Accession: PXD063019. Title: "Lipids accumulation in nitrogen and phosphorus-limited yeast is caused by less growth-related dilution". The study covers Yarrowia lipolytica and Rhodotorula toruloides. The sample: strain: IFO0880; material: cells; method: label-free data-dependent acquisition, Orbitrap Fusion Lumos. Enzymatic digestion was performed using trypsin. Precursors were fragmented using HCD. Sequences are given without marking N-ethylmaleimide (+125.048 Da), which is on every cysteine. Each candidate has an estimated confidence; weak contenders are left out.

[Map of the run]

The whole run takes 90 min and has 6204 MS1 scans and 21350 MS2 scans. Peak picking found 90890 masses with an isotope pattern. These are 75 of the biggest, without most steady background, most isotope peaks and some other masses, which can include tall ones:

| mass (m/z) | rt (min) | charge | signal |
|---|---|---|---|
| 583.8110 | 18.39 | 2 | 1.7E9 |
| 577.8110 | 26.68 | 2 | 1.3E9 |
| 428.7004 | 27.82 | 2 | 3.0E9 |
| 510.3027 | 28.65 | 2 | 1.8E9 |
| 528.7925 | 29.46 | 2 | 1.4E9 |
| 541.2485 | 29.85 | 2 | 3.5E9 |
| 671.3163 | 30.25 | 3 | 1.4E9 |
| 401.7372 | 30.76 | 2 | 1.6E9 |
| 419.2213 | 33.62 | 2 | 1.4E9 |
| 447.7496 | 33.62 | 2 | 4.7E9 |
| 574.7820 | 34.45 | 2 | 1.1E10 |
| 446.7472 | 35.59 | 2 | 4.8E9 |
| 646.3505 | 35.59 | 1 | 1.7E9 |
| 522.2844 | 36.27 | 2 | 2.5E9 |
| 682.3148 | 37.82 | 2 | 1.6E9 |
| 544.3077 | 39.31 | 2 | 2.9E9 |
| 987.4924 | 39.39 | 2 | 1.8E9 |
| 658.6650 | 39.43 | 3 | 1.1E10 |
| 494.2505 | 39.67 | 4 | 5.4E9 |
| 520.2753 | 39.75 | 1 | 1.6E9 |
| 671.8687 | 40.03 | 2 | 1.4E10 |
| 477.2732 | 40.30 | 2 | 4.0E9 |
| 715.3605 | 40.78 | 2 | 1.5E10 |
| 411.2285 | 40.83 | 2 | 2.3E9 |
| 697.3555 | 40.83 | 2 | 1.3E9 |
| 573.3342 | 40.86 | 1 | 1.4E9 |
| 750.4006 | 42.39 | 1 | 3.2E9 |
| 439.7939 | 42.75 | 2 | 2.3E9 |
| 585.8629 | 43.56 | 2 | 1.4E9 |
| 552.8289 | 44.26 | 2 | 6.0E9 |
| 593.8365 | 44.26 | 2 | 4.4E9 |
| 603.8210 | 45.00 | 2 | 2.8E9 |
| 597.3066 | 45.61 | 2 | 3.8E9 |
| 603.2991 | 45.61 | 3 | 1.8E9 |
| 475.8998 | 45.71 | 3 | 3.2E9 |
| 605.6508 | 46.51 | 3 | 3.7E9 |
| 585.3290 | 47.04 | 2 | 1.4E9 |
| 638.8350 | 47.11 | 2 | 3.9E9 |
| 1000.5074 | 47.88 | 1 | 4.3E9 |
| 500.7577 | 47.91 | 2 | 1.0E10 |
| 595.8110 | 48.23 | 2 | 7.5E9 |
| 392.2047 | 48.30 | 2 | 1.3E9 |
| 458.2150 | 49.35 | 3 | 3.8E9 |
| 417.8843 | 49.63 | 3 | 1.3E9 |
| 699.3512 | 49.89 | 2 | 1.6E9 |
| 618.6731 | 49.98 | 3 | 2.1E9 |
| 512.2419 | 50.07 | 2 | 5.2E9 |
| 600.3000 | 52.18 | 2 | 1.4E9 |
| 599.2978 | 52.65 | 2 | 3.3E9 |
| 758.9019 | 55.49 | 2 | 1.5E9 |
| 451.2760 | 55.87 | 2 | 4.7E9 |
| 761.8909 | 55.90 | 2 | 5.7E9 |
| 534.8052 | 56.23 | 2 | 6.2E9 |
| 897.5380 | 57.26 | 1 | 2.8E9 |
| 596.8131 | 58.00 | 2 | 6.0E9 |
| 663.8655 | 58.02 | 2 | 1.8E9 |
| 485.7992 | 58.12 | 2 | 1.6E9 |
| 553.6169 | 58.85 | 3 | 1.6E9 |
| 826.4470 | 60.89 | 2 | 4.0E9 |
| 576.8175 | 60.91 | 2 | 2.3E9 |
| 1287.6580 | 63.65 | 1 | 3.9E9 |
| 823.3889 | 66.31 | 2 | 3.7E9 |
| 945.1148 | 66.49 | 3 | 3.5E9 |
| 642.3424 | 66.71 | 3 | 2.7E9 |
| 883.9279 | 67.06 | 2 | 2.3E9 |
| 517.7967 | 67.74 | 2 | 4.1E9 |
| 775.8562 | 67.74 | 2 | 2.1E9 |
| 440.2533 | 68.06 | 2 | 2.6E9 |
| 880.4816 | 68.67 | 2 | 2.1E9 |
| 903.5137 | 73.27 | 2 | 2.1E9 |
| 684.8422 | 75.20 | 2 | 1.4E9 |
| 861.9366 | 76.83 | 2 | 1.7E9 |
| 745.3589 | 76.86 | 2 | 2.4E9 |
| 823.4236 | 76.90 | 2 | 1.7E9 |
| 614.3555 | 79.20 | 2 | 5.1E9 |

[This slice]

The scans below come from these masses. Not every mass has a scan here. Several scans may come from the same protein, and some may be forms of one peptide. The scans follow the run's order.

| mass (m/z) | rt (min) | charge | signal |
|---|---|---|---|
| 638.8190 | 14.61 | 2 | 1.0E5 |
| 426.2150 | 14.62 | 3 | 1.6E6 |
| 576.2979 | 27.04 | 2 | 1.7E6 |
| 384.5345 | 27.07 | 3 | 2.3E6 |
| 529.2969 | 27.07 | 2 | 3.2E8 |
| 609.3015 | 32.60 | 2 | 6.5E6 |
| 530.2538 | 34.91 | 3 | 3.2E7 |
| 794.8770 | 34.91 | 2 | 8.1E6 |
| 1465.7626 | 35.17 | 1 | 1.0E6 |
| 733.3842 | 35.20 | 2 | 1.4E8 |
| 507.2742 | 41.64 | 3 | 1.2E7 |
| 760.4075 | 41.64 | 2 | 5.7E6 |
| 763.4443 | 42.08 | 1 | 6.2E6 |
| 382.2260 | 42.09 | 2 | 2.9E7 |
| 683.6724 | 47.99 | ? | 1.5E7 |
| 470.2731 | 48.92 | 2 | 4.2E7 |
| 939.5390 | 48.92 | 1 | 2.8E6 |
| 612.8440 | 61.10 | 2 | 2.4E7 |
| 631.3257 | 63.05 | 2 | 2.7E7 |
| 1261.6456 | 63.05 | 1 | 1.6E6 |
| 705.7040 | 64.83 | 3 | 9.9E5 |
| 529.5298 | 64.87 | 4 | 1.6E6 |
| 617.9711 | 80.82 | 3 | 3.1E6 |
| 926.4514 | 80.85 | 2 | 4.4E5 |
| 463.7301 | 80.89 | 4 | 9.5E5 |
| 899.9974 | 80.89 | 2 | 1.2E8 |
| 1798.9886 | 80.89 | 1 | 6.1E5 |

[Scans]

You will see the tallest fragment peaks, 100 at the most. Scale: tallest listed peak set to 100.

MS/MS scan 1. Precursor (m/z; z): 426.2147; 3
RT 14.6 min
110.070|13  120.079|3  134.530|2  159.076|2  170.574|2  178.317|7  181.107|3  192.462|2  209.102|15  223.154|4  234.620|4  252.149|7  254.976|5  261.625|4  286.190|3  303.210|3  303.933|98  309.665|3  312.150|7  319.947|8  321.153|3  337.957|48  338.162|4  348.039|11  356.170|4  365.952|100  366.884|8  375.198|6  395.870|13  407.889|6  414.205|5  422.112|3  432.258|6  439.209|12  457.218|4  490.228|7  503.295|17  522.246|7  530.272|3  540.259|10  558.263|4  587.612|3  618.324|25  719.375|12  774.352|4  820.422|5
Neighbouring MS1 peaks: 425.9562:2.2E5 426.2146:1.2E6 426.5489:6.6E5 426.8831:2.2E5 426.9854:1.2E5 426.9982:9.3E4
Possible peptides: {"HAFTTTDAERK": "confident, 99%"}
Peak identities:
303.210,y2
432.258,y3
503.295,y4
252.149,y4^2+
618.324,y5
309.665,y5^2+
719.375,y6
820.422,y7
209.102,b2
356.170,b3
457.218,b4
558.263,b5
774.352,b7
286.190,y2-NH3
338.162,b3-H2O
439.209,b4-H2O
540.259,b5-H2O
321.153,b6-H2O^2+
181.107,a2
530.272,a5
110.070,imm(H)
120.079,imm(F)

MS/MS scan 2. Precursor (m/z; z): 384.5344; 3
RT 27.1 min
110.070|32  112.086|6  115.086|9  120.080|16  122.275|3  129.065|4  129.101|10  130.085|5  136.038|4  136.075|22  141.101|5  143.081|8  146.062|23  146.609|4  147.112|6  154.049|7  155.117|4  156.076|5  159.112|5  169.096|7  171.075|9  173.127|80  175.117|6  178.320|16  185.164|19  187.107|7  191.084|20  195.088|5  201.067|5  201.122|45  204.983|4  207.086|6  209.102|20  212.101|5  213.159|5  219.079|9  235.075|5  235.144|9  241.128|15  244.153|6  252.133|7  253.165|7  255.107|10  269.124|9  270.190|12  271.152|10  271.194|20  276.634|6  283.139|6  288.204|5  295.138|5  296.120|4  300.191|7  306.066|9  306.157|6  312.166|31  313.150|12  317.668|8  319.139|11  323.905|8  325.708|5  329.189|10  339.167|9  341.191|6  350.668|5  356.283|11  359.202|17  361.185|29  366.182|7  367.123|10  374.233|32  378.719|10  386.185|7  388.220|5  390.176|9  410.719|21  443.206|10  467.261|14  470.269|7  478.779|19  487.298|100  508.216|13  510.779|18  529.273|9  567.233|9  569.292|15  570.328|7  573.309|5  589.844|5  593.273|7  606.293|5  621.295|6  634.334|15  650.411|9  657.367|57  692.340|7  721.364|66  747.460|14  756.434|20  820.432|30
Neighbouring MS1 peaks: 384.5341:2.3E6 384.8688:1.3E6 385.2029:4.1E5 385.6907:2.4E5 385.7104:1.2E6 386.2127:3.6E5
Possible peptides: {"MSLVSM(ox)PSRK": "confident, 99%"}
Peak identities:
147.112,y1
487.298,y4
244.153,y4^2+
634.334,y5
317.668,y5^2+
721.364,y6
361.185,y6^2+
820.432,y7
410.719,y7^2+
467.261,y8^2+
510.779,y9^2+
219.079,b2
129.101,y1-H2O
130.085,y1-NH3
470.269,y4-NH3
235.144,y4-H2O^2+
657.367,y6-CH4SO
329.189,y6-CH4SO^2+
756.434,y7-CH4SO
378.719,y7-CH4SO^2+
478.779,y9-CH4SO^2+
201.067,b2-H2O
191.084,a2
300.191,internal-SLV
341.191,internal-PSR
112.086,imm(R-NH3)

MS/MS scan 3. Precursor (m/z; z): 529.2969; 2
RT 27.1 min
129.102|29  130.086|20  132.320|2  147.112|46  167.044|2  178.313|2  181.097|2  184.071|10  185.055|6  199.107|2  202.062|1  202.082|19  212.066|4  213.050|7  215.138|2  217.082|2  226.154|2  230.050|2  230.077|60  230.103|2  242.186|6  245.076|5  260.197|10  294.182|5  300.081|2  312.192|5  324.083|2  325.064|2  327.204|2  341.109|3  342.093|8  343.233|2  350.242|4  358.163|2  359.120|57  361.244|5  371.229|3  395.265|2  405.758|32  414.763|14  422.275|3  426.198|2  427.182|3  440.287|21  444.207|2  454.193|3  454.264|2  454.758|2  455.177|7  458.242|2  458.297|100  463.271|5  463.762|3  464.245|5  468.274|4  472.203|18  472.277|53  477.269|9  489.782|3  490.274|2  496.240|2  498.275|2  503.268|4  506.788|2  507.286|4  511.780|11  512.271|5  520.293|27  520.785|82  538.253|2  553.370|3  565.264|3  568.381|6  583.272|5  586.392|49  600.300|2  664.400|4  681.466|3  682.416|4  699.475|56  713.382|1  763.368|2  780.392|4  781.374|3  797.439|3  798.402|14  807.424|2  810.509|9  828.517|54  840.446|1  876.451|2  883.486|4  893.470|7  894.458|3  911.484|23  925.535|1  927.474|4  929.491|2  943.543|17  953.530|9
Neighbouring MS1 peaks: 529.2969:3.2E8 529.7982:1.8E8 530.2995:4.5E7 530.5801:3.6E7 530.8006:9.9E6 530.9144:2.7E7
Possible peptides: {"NDELKPTIK": "confident, 99%"}
Peak identities:
147.112,y1
260.197,y2
361.244,y3
458.297,y4
586.392,y5
699.475,y6
350.242,y6^2+
828.517,y7
414.763,y7^2+
943.543,y8
472.277,y8^2+
230.077,b2
359.120,b3
472.203,b4
600.300,b5
798.402,b7
911.484,b8
129.102,y1-H2O
130.086,y1-NH3
242.186,y2-H2O
343.233,y3-H2O
440.287,y4-H2O
568.381,y5-H2O
681.466,y6-H2O
810.509,y7-H2O
405.758,y7-H2O^2+
925.535,y8-H2O
463.271,y8-H2O^2+
463.762,y8-NH3^2+
212.066,b2-H2O
213.050,b2-NH3
341.109,b3-H2O
342.093,b3-NH3
454.193,b4-H2O
455.177,b4-NH3
583.272,b5-NH3
780.392,b7-H2O
781.374,b7-NH3
893.470,b8-H2O
894.458,b8-NH3
202.082,a2
444.207,a4
883.486,a8
520.293,prec-H2O^2+
520.785,prec-NH3^2+
181.097,internal-PT-H2O
199.107,internal-PT
215.138,internal-TI
217.082,internal-DE-CO
226.154,internal-KP
245.076,internal-DE
294.182,internal-PTI-H2O
312.192,internal-PTI
327.204,internal-KPT
358.163,internal-DEL
371.229,internal-ELK

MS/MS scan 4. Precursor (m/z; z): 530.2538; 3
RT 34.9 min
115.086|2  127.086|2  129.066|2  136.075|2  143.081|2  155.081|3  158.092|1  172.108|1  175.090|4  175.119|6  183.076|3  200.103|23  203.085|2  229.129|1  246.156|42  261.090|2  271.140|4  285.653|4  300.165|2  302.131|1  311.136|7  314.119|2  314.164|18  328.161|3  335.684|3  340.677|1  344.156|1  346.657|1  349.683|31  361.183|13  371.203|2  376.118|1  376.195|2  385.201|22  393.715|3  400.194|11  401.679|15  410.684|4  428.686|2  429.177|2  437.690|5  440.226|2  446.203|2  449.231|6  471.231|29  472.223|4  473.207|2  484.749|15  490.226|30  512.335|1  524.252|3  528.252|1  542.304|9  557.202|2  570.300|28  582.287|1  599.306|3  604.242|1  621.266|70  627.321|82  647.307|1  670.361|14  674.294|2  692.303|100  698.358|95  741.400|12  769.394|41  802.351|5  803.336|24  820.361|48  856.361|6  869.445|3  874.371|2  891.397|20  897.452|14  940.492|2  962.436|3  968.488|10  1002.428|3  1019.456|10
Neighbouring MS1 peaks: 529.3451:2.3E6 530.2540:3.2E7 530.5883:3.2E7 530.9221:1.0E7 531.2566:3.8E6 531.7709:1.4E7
Possible peptides: {"RAGDAVGAAQAMEDAR": "confident, 99%"}
Peak identities:
175.119,y1
246.156,y2
361.183,y3
490.226,y4
621.266,y5
311.136,y5^2+
692.303,y6
346.657,y6^2+
820.361,y7
410.684,y7^2+
891.397,y8
446.203,y8^2+
962.436,y9
1019.456,y10
400.194,b4
471.231,b5
570.300,b6
285.653,b6^2+
627.321,b7
314.164,b7^2+
698.358,b8
349.683,b8^2+
769.394,b9
385.201,b9^2+
897.452,b10
449.231,b10^2+
968.488,b11
484.749,b11^2+
158.092,y1-NH3
229.129,y2-NH3
344.156,y3-NH3
604.242,y5-NH3
302.131,y5-H2O^2+
674.294,y6-H2O
802.351,y7-H2O
803.336,y7-NH3
401.679,y7-H2O^2+
874.371,y8-NH3
437.690,y8-NH3^2+
1002.428,y10-NH3
340.677,b8-H2O^2+
376.195,b9-H2O^2+
440.226,b10-H2O^2+
542.304,a6
670.361,a8
741.400,a9
940.492,a11
524.252,prec-H2O^3+
115.086,internal-AA-CO
129.066,internal-AG
143.081,internal-AA
172.108,internal-AQ-CO
175.090,internal-AM-CO
200.103,internal-AQ
203.085,internal-AM
261.090,internal-ME
271.140,internal-AAQ
328.161,internal-GAAQ
376.118,internal-MED

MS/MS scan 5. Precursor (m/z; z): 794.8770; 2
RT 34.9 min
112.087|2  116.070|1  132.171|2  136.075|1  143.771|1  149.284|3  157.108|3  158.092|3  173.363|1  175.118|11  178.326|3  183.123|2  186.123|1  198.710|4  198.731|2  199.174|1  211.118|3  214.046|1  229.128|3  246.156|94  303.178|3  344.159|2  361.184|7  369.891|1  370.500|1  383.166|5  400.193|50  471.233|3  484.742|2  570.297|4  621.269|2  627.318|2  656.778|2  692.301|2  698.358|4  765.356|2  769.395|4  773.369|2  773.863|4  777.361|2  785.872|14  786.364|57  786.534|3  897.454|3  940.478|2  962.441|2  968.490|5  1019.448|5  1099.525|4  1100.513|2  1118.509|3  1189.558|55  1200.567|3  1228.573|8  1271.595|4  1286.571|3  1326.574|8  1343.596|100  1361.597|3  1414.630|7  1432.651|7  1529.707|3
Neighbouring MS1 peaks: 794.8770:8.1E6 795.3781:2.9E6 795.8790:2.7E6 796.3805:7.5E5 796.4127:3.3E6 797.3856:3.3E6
Same neutral mass as scan 4, in a different charge state and at about the same time. Shared peaks include that scan's b11^2+, y1, y2, y3, y5, y6, y9 and y10.
Possible peptides: {"RAGDAVGAAQAMEDAR": "confident, 99%"}
Peak identities:
175.118,y1
246.156,y2
361.184,y3
621.269,y5
692.301,y6
962.441,y9
1019.448,y10
1118.509,y11
1189.558,y12
1361.597,y14
1432.651,y15
400.193,b4
471.233,b5
570.297,b6
627.318,b7
698.358,b8
769.395,b9
897.454,b10
968.490,b11
484.742,b11^2+
1099.525,b12
1228.573,b13
1343.596,b14
1414.630,b15
157.108,y1-H2O
158.092,y1-NH3
229.128,y2-NH3
344.159,y3-NH3
1100.513,y11-H2O
1286.571,y13-H2O
211.118,b2-NH3
383.166,b4-NH3
1326.574,b14-NH3
785.872,prec-H2O^2+
786.364,prec-NH3^2+
112.087,imm(R-NH3)

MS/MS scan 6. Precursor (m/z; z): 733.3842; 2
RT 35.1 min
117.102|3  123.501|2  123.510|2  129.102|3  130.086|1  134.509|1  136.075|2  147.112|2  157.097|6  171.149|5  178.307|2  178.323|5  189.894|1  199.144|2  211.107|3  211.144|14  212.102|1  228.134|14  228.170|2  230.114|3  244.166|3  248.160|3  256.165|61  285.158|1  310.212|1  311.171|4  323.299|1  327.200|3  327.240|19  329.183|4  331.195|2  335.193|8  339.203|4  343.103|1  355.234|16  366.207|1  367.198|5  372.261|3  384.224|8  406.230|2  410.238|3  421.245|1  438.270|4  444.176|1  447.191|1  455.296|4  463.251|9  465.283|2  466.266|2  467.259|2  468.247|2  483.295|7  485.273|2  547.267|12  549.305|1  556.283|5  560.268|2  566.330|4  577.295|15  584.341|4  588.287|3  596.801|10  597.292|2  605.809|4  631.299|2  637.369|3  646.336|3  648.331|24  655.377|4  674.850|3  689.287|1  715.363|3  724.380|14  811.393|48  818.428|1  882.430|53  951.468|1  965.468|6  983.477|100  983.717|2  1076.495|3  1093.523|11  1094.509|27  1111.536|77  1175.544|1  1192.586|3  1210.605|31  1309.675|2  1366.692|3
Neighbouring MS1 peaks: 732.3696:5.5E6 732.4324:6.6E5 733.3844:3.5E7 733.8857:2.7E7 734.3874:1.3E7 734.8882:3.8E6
Possible peptides: {"VGVVQTAYANGASTK": "confident, 99%"}
Peak identities:
147.112,y1
248.160,y2
335.193,y3
406.230,y4
463.251,y5
577.295,y6
648.331,y7
811.393,y8
882.430,y9
983.477,y10
1111.536,y11
1210.605,y12
605.809,y12^2+
1309.675,y13
1366.692,y14
157.097,b2
256.165,b3
355.234,b4
483.295,b5
584.341,b6
655.377,b7
130.086,y1-NH3
560.268,y6-NH3
631.299,y7-NH3
965.468,y10-H2O
1093.523,y11-H2O
1094.509,y11-NH3
547.267,y11-H2O^2+
1192.586,y12-H2O
596.801,y12-H2O^2+
597.292,y12-NH3^2+
646.336,y13-H2O^2+
674.850,y14-H2O^2+
465.283,b5-H2O
466.266,b5-NH3
566.330,b6-H2O
637.369,b7-H2O
129.102,a2
228.170,a3
327.240,a4
455.296,a5
724.380,prec-H2O^2+
171.149,internal-VV-CO
199.144,internal-VV
212.102,internal-QT-H2O
228.134,internal-VQ
230.114,internal-QT
311.171,internal-VQT-H2O
327.200,internal-VVQ
329.183,internal-VQT
384.224,internal-GVVQ
136.075,imm(Y)

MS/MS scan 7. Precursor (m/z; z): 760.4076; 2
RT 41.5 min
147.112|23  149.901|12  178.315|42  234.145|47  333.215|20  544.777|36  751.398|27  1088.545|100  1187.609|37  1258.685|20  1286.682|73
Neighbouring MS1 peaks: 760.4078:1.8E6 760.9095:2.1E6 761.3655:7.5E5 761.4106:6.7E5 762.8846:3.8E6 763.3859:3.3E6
Possible peptides: {"GLVRPYSAEDVVSK": "fairly confident, 90%"}
Peak identities:
147.112,y1
234.145,y2
333.215,y3
1088.545,b10
544.777,b10^2+
1187.609,b11
1286.682,b12
1258.685,a12
751.398,prec-H2O^2+

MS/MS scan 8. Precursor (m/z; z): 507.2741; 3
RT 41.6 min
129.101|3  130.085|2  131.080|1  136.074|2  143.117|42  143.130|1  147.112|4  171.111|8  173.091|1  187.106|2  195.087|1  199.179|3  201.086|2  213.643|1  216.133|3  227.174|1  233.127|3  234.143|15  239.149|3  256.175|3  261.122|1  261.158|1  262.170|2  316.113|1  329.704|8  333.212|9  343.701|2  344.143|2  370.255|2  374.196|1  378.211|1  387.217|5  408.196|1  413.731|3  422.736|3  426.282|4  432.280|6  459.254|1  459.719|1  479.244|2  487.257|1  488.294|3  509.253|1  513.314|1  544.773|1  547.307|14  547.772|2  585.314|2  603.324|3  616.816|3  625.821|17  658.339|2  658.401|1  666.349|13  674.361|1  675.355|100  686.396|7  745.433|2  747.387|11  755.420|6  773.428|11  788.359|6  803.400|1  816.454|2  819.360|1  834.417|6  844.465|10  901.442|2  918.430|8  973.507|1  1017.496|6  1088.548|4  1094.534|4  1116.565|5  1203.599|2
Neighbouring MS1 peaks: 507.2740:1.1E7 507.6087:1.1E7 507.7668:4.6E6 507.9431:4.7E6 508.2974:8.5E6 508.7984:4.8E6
The same neutral mass as scan 7, at another charge and at about the same time. Shared peaks include scan 7's b10^2+, y1, y2 and y3.
Possible peptides: {"GLVRPYSAEDVVSK": "confident, 99%"}
Peak identities:
147.112,y1
234.143,y2
333.212,y3
432.280,y4
547.307,y5
747.387,y7
374.196,y7^2+
834.417,y8
1094.534,y10
547.772,y10^2+
625.821,y11^2+
675.355,y12^2+
171.111,b2
426.282,b4
213.643,b4^2+
262.170,b5^2+
686.396,b6
343.701,b6^2+
773.428,b7
387.217,b7^2+
844.465,b8
422.736,b8^2+
973.507,b9
487.257,b9^2+
544.773,b10^2+
129.101,y1-H2O
130.085,y1-NH3
216.133,y2-H2O
658.339,y6-H2O
616.816,y11-H2O^2+
666.349,y12-H2O^2+
755.420,b7-H2O
378.211,b7-H2O^2+
413.731,b8-H2O^2+
143.117,a2
658.401,a6
745.433,a7
173.091,internal-AE-CO
187.106,internal-VS
201.086,internal-AE
233.127,internal-PY-CO
256.175,internal-VR
261.122,internal-PY
316.113,internal-AED
344.143,internal-EDV
136.074,imm(Y)

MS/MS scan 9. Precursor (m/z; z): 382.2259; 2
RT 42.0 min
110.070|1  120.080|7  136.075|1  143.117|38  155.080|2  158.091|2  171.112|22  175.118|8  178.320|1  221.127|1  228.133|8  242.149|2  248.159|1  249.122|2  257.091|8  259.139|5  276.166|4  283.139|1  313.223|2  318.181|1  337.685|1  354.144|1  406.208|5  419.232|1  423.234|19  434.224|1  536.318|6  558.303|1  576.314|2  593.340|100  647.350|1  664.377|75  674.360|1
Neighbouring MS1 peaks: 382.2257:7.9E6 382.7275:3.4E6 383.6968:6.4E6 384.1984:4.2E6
Possible peptides: {"VAGLFTR": "confident, 99%"}
Peak identities:
175.118,y1
276.166,y2
423.234,y3
536.318,y4
593.340,y5
664.377,y6
171.112,b2
228.133,b3
158.091,y1-NH3
259.139,y2-NH3
406.208,y3-NH3
576.314,y5-NH3
647.350,y6-NH3
143.117,a2
221.127,internal-FT-CO
242.149,internal-AGL
249.122,internal-FT
318.181,internal-GLF
120.080,imm(F)

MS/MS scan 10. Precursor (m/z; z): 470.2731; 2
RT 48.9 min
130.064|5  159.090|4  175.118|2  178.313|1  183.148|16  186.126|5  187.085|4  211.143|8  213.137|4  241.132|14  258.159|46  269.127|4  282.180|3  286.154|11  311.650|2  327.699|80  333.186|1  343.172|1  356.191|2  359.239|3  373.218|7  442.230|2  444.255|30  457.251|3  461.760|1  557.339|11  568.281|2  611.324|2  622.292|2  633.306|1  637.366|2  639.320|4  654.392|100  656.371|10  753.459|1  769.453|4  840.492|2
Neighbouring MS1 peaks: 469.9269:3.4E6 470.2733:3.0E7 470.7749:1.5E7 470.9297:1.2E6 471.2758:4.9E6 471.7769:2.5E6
Possible peptides: {"WVPIAPTR": "confident, 99%"}
Peak identities:
175.118,y1
373.218,y3
444.255,y4
557.339,y5
654.392,y6
327.699,y6^2+
753.459,y7
286.154,b2
356.191,y3-NH3
637.366,y6-NH3
258.159,a2
461.760,prec-NH3^2+
183.148,internal-PI-CO
211.143,internal-PI
282.180,internal-PIA
159.090,imm(W)

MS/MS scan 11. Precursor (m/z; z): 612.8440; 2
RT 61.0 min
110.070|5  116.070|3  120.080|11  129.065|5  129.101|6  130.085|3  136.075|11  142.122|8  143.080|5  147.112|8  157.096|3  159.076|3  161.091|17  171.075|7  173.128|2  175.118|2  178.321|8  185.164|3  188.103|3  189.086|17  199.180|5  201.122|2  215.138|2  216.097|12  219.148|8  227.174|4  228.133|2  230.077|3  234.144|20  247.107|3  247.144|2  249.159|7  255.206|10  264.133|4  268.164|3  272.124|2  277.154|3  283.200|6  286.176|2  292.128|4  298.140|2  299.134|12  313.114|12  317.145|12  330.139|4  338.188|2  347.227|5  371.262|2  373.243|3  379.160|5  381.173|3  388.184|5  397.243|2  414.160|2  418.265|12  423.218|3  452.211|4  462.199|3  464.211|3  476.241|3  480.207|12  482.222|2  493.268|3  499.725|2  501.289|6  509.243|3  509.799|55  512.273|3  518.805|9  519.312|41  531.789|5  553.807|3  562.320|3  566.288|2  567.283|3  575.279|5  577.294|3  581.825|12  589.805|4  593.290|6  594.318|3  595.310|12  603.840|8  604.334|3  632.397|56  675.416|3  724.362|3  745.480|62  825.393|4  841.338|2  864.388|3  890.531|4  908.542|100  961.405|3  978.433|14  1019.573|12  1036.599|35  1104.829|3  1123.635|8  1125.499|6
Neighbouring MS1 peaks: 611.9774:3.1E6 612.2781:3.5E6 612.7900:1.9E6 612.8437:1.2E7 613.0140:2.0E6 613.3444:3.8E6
Possible peptides: {"TSQYLLTALSK": "confident, 99%"}
Peak identities:
147.112,y1
234.144,y2
347.227,y3
418.265,y4
519.312,y5
632.397,y6
745.480,y7
373.243,y7^2+
908.542,y8
1036.599,y9
518.805,y9^2+
1123.635,y10
562.320,y10^2+
189.086,b2
317.145,b3
480.207,b4
593.290,b5
129.101,y1-H2O
130.085,y1-NH3
890.531,y8-H2O
1019.573,y9-NH3
509.799,y9-H2O^2+
553.807,y10-NH3^2+
171.075,b2-H2O
299.134,b3-H2O
462.199,b4-H2O
575.279,b5-H2O
161.091,a2
452.211,a4
603.840,prec-H2O^2+
604.334,prec-NH3^2+
173.128,internal-LS-CO
188.103,internal-SQ-CO
199.180,internal-LL-CO
201.122,internal-LS
215.138,internal-LT
216.097,internal-SQ
227.174,internal-LL
249.159,internal-YL-CO
264.133,internal-QY-CO
268.164,internal-LTA-H2O
277.154,internal-YL
286.176,internal-LTA
292.128,internal-QY
379.160,internal-SQY
136.075,imm(Y)

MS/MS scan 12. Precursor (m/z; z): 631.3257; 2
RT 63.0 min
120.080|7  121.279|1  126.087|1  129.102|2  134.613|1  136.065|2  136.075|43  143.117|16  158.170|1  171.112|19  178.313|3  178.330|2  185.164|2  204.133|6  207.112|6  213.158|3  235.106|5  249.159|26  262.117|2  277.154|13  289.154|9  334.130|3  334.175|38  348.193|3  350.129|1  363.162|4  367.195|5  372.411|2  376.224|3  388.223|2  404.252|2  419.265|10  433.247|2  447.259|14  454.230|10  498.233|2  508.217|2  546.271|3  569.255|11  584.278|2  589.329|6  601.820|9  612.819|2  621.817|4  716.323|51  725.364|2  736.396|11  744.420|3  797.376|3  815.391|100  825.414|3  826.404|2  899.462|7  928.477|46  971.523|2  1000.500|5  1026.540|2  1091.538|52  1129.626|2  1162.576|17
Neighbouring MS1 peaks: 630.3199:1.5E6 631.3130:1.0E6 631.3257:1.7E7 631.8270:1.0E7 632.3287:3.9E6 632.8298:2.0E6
Possible peptides: {"VAYIVFDSYGK": "confident, 99%"}
Peak identities:
204.133,y2
367.195,y3
454.230,y4
569.255,y5
716.323,y6
815.391,y7
928.477,y8
1091.538,y9
546.271,y9^2+
1162.576,y10
171.112,b2
334.175,b3
447.259,b4
129.102,y1-H2O
797.376,y7-H2O
143.117,a2
419.265,a4
185.164,internal-IV-CO
207.112,internal-AY-CO
213.158,internal-IV
235.106,internal-AY
249.159,internal-YI-CO
277.154,internal-YI
348.193,internal-AYI
376.224,internal-YIV
120.080,imm(F)
136.075,imm(Y)

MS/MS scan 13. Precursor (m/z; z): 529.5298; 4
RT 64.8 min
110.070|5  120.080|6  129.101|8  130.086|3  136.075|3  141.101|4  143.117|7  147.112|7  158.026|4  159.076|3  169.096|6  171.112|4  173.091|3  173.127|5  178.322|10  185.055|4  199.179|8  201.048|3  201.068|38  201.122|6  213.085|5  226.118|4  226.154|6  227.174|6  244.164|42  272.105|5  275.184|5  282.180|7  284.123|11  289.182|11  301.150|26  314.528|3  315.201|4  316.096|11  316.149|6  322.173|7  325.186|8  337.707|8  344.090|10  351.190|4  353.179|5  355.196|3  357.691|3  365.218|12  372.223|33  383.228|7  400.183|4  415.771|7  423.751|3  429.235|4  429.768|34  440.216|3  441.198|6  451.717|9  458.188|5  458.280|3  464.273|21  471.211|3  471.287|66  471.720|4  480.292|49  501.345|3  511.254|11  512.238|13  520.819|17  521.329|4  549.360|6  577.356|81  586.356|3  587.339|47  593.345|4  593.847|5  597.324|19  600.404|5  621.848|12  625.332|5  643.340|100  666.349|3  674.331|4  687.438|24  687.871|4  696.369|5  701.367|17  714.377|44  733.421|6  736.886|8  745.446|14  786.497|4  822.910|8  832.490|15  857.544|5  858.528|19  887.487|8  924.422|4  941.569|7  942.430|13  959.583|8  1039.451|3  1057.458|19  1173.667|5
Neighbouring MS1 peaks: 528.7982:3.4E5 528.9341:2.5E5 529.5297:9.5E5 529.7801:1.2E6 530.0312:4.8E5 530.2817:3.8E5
Possible peptides: {"GRHLLPALTVDCAN(deam)GVGAPK": "confident, 98%"}
Peak identities:
147.112,y1
244.164,y2
315.201,y3
372.223,y4
471.287,y5
643.340,y7
322.173,y7^2+
714.377,y8
357.691,y8^2+
942.430,y9
471.720,y9^2+
1057.458,y10
351.190,b3
464.273,b4
577.356,b5
289.182,b5^2+
337.707,b6^2+
745.446,b7
858.528,b8
429.768,b8^2+
959.583,b9
480.292,b9^2+
1173.667,b11
587.339,b11^2+
701.367,b12^2+
736.886,b13^2+
822.910,b15^2+
129.101,y1-H2O
130.086,y1-NH3
226.154,y2-H2O
355.196,y4-NH3
1039.451,y10-H2O
941.569,b9-H2O
520.819,b10-H2O^2+
549.360,a5
141.101,internal-PA-CO
169.096,internal-PA
173.127,internal-TV-CO
199.179,internal-LL-CO
201.122,internal-TV
226.118,internal-GAP
227.174,internal-LL
282.180,internal-LPA
316.096,internal-DC-CO
316.149,internal-TVD
325.186,internal-VGAP
344.090,internal-DC
383.228,internal-PALT
429.235,internal-LTVD
597.324,internal-PALTVD
110.070,imm(H)

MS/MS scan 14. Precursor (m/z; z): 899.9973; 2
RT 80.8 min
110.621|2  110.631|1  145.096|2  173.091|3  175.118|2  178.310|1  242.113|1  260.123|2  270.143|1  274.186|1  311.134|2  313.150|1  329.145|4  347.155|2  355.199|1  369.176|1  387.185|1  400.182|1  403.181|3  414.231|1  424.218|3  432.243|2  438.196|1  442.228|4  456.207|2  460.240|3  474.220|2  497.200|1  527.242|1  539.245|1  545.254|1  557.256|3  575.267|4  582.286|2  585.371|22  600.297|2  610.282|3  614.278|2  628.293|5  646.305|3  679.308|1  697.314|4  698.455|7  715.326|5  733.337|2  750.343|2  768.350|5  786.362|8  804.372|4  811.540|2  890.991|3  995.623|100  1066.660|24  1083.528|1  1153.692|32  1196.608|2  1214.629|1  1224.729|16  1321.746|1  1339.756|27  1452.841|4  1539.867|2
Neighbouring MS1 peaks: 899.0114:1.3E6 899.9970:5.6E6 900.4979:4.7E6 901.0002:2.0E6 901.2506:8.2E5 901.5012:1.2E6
Possible peptides: {"TASSLDASAPSLLPTLVR": "confident, 99%"}
Peak identities:
175.118,y1
274.186,y2
585.371,y5
698.455,y6
811.540,y7
995.623,y9
1066.660,y10
1153.692,y11
1224.729,y12
1339.756,y13
1452.841,y14
1539.867,y15
173.091,b2
260.123,b3
347.155,b4
460.240,b5
575.267,b6
646.305,b7
733.337,b8
804.372,b9
1214.629,b13
1321.746,y13-H2O
242.113,b3-H2O
329.145,b4-H2O
442.228,b5-H2O
557.256,b6-H2O
628.293,b7-H2O
715.326,b8-H2O
786.362,b9-H2O
1083.528,b12-H2O
1196.608,b13-H2O
145.096,a2
432.243,a5
890.991,prec-H2O^2+
387.185,internal-SLDA
403.181,internal-SSLD

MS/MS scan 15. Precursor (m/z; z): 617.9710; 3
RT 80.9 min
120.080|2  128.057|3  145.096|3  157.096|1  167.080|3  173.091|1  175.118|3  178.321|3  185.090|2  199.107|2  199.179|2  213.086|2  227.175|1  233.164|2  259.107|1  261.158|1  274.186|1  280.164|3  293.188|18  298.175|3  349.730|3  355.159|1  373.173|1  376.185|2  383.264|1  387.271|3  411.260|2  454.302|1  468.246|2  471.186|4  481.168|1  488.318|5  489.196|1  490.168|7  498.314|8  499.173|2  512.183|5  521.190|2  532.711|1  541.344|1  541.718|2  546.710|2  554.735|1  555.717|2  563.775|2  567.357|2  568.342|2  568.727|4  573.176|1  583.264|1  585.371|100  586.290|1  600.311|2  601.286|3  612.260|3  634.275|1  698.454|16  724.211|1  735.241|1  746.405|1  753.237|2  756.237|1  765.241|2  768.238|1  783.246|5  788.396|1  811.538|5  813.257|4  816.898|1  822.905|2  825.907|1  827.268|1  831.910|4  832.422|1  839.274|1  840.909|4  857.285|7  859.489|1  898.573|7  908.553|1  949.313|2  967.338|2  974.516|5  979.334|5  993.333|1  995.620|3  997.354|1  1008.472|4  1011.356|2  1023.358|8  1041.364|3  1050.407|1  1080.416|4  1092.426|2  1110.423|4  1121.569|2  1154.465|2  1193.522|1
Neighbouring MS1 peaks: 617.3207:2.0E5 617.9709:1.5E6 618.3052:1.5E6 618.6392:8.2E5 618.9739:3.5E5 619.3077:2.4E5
Against scan 14, this peptide measures about 52.91 Da heavier. Recurring here: that scan's b2, y1, y2, y5, y6, y7 and y9. Shifted by that mass: that scan's b9 to 857.285.
Possible peptides: {"TASSLDASAPSLLPTLVR with an iron(III) ion in place of three protons (+52.911 Da); the site is not settled": "fairly confident, 90%"}
Peak identities:
175.118,y1
274.186,y2
387.271,y3
488.318,y4
585.371,y5
293.188,y5^2+
698.454,y6
349.730,y6^2+
811.538,y7
898.573,y8
995.620,y9
498.314,y9^2+
173.091,b2
857.285,b9
1041.364,b11
567.357,y5-H2O
568.342,y5-NH3
768.238,b8-H2O
839.274,b9-H2O
1023.358,b11-H2O
145.096,a2
157.096,internal-PS-CO
167.080,internal-PS-H2O
185.090,internal-PS
199.107,internal-PT
199.179,internal-LL-CO
227.175,internal-LL
280.164,internal-PSL-H2O
298.175,internal-PSL
411.260,internal-PSLL

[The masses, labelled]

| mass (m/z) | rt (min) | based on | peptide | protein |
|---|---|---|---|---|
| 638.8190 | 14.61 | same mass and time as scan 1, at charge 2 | HAFTTTDAERK | Phosphoacetylglucosamine mutase (A0A2T0AD76) |
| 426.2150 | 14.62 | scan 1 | HAFTTTDAERK | Phosphoacetylglucosamine mutase (A0A2T0AD76) |
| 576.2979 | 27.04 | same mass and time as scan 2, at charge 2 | MSLVSM(ox)PSRK | BY PROTMAP: gi|342321263|gb|EGU13197.1| Ribosomal protein S8 [Rhodotorula glutinis ATCC 204091] (A0A0K3CPW4) |
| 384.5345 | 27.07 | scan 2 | MSLVSM(ox)PSRK | BY PROTMAP: gi|342321263|gb|EGU13197.1| Ribosomal protein S8 [Rhodotorula glutinis ATCC 204091] (A0A0K3CPW4) |
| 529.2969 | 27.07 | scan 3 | NDELKPTIK | Acetyltransferase (A0A0K3CQF1) |
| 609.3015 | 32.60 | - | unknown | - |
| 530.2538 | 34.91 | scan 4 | RAGDAVGAAQAMEDAR | Acetyltransferase (A0A0K3CQF1) |
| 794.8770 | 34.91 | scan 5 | RAGDAVGAAQAMEDAR | Acetyltransferase (A0A0K3CQF1) |
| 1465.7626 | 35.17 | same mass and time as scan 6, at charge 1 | VGVVQTAYANGASTK | Phosphoacetylglucosamine mutase (A0A2T0AD76) |
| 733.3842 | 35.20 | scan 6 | VGVVQTAYANGASTK | Phosphoacetylglucosamine mutase (A0A2T0AD76) |
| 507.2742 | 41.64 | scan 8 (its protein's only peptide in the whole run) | GLVRPYSAEDVVSK | methylisocitrate lyase (A0A0K3CD57) (rests on one peptide) |
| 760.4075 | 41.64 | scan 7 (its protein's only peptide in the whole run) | GLVRPYSAEDVVSK | methylisocitrate lyase (A0A0K3CD57) (rests on one peptide) |
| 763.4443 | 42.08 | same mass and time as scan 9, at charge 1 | VAGLFTR | Acetyltransferase (A0A0K3CQF1) |
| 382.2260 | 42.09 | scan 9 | VAGLFTR | Acetyltransferase (A0A0K3CQF1) |
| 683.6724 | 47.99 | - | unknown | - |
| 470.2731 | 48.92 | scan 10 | WVPIAPTR | BY PROTMAP: gi|342321263|gb|EGU13197.1| Ribosomal protein S8 [Rhodotorula glutinis ATCC 204091] (A0A0K3CPW4) |
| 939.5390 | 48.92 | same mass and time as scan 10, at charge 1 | WVPIAPTR | BY PROTMAP: gi|342321263|gb|EGU13197.1| Ribosomal protein S8 [Rhodotorula glutinis ATCC 204091] (A0A0K3CPW4) |
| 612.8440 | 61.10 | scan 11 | TSQYLLTALSK | Acetyltransferase (A0A0K3CQF1) |
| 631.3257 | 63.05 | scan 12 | VAYIVFDSYGK | Phosphoacetylglucosamine mutase (A0A2T0AD76) |
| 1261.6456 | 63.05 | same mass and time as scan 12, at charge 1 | VAYIVFDSYGK | Phosphoacetylglucosamine mutase (A0A2T0AD76) |
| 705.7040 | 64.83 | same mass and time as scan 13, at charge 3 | GRHLLPALTVDCAN(deam)GVGAPK | Phosphoacetylglucosamine mutase (A0A2T0AD76) |
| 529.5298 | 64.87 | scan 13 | GRHLLPALTVDCAN(deam)GVGAPK | Phosphoacetylglucosamine mutase (A0A2T0AD76) |
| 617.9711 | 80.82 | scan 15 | TASSLDASAPSLLPTLVR plus an iron(III) ion in place of three protons (+52.911 Da), site not determined | Acetyltransferase (A0A0K3CQF1) |
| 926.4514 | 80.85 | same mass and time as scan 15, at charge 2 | TASSLDASAPSLLPTLVR plus an iron(III) ion in place of three protons (+52.911 Da), site not determined | Acetyltransferase (A0A0K3CQF1) |
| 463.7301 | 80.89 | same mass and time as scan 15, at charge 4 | TASSLDASAPSLLPTLVR with an iron(III) ion in place of three protons (+52.911 Da) (unlocalised) | Acetyltransferase (A0A0K3CQF1) |
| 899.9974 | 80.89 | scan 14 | TASSLDASAPSLLPTLVR | Acetyltransferase (A0A0K3CQF1) |
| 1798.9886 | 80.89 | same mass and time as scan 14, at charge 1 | TASSLDASAPSLLPTLVR | Acetyltransferase (A0A0K3CQF1) |

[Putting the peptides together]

- Scans 1, 6, 12 and 13: 4 peptides of Phosphoacetylglucosamine mutase (AAT19DRAFT_12965, A0A2T0AD76). These scans cover residues 204-223, 328-342, 465-475 and 528-538 of its 547 residues.
- Scans 2 and 10: 2 peptides of BY PROTMAP: gi|342321263|gb|EGU13197.1| Ribosomal protein S8 [Rhodotorula glutinis ATCC 204091] (FGENESH: predicted gene_9.433, A0A0K3CPW4). These scans cover residues 6-13 and 75-84 of its 544 residues.
- Scans 3, 4, 5, 9, 11, 14 and 15: 5 peptides of Acetyltransferase (FGENESH: predicted gene_10.114, A0A0K3CQF1). These scans cover residues 348-358, 465-480, 509-515, 781-798 and 878-886 of its 948 residues.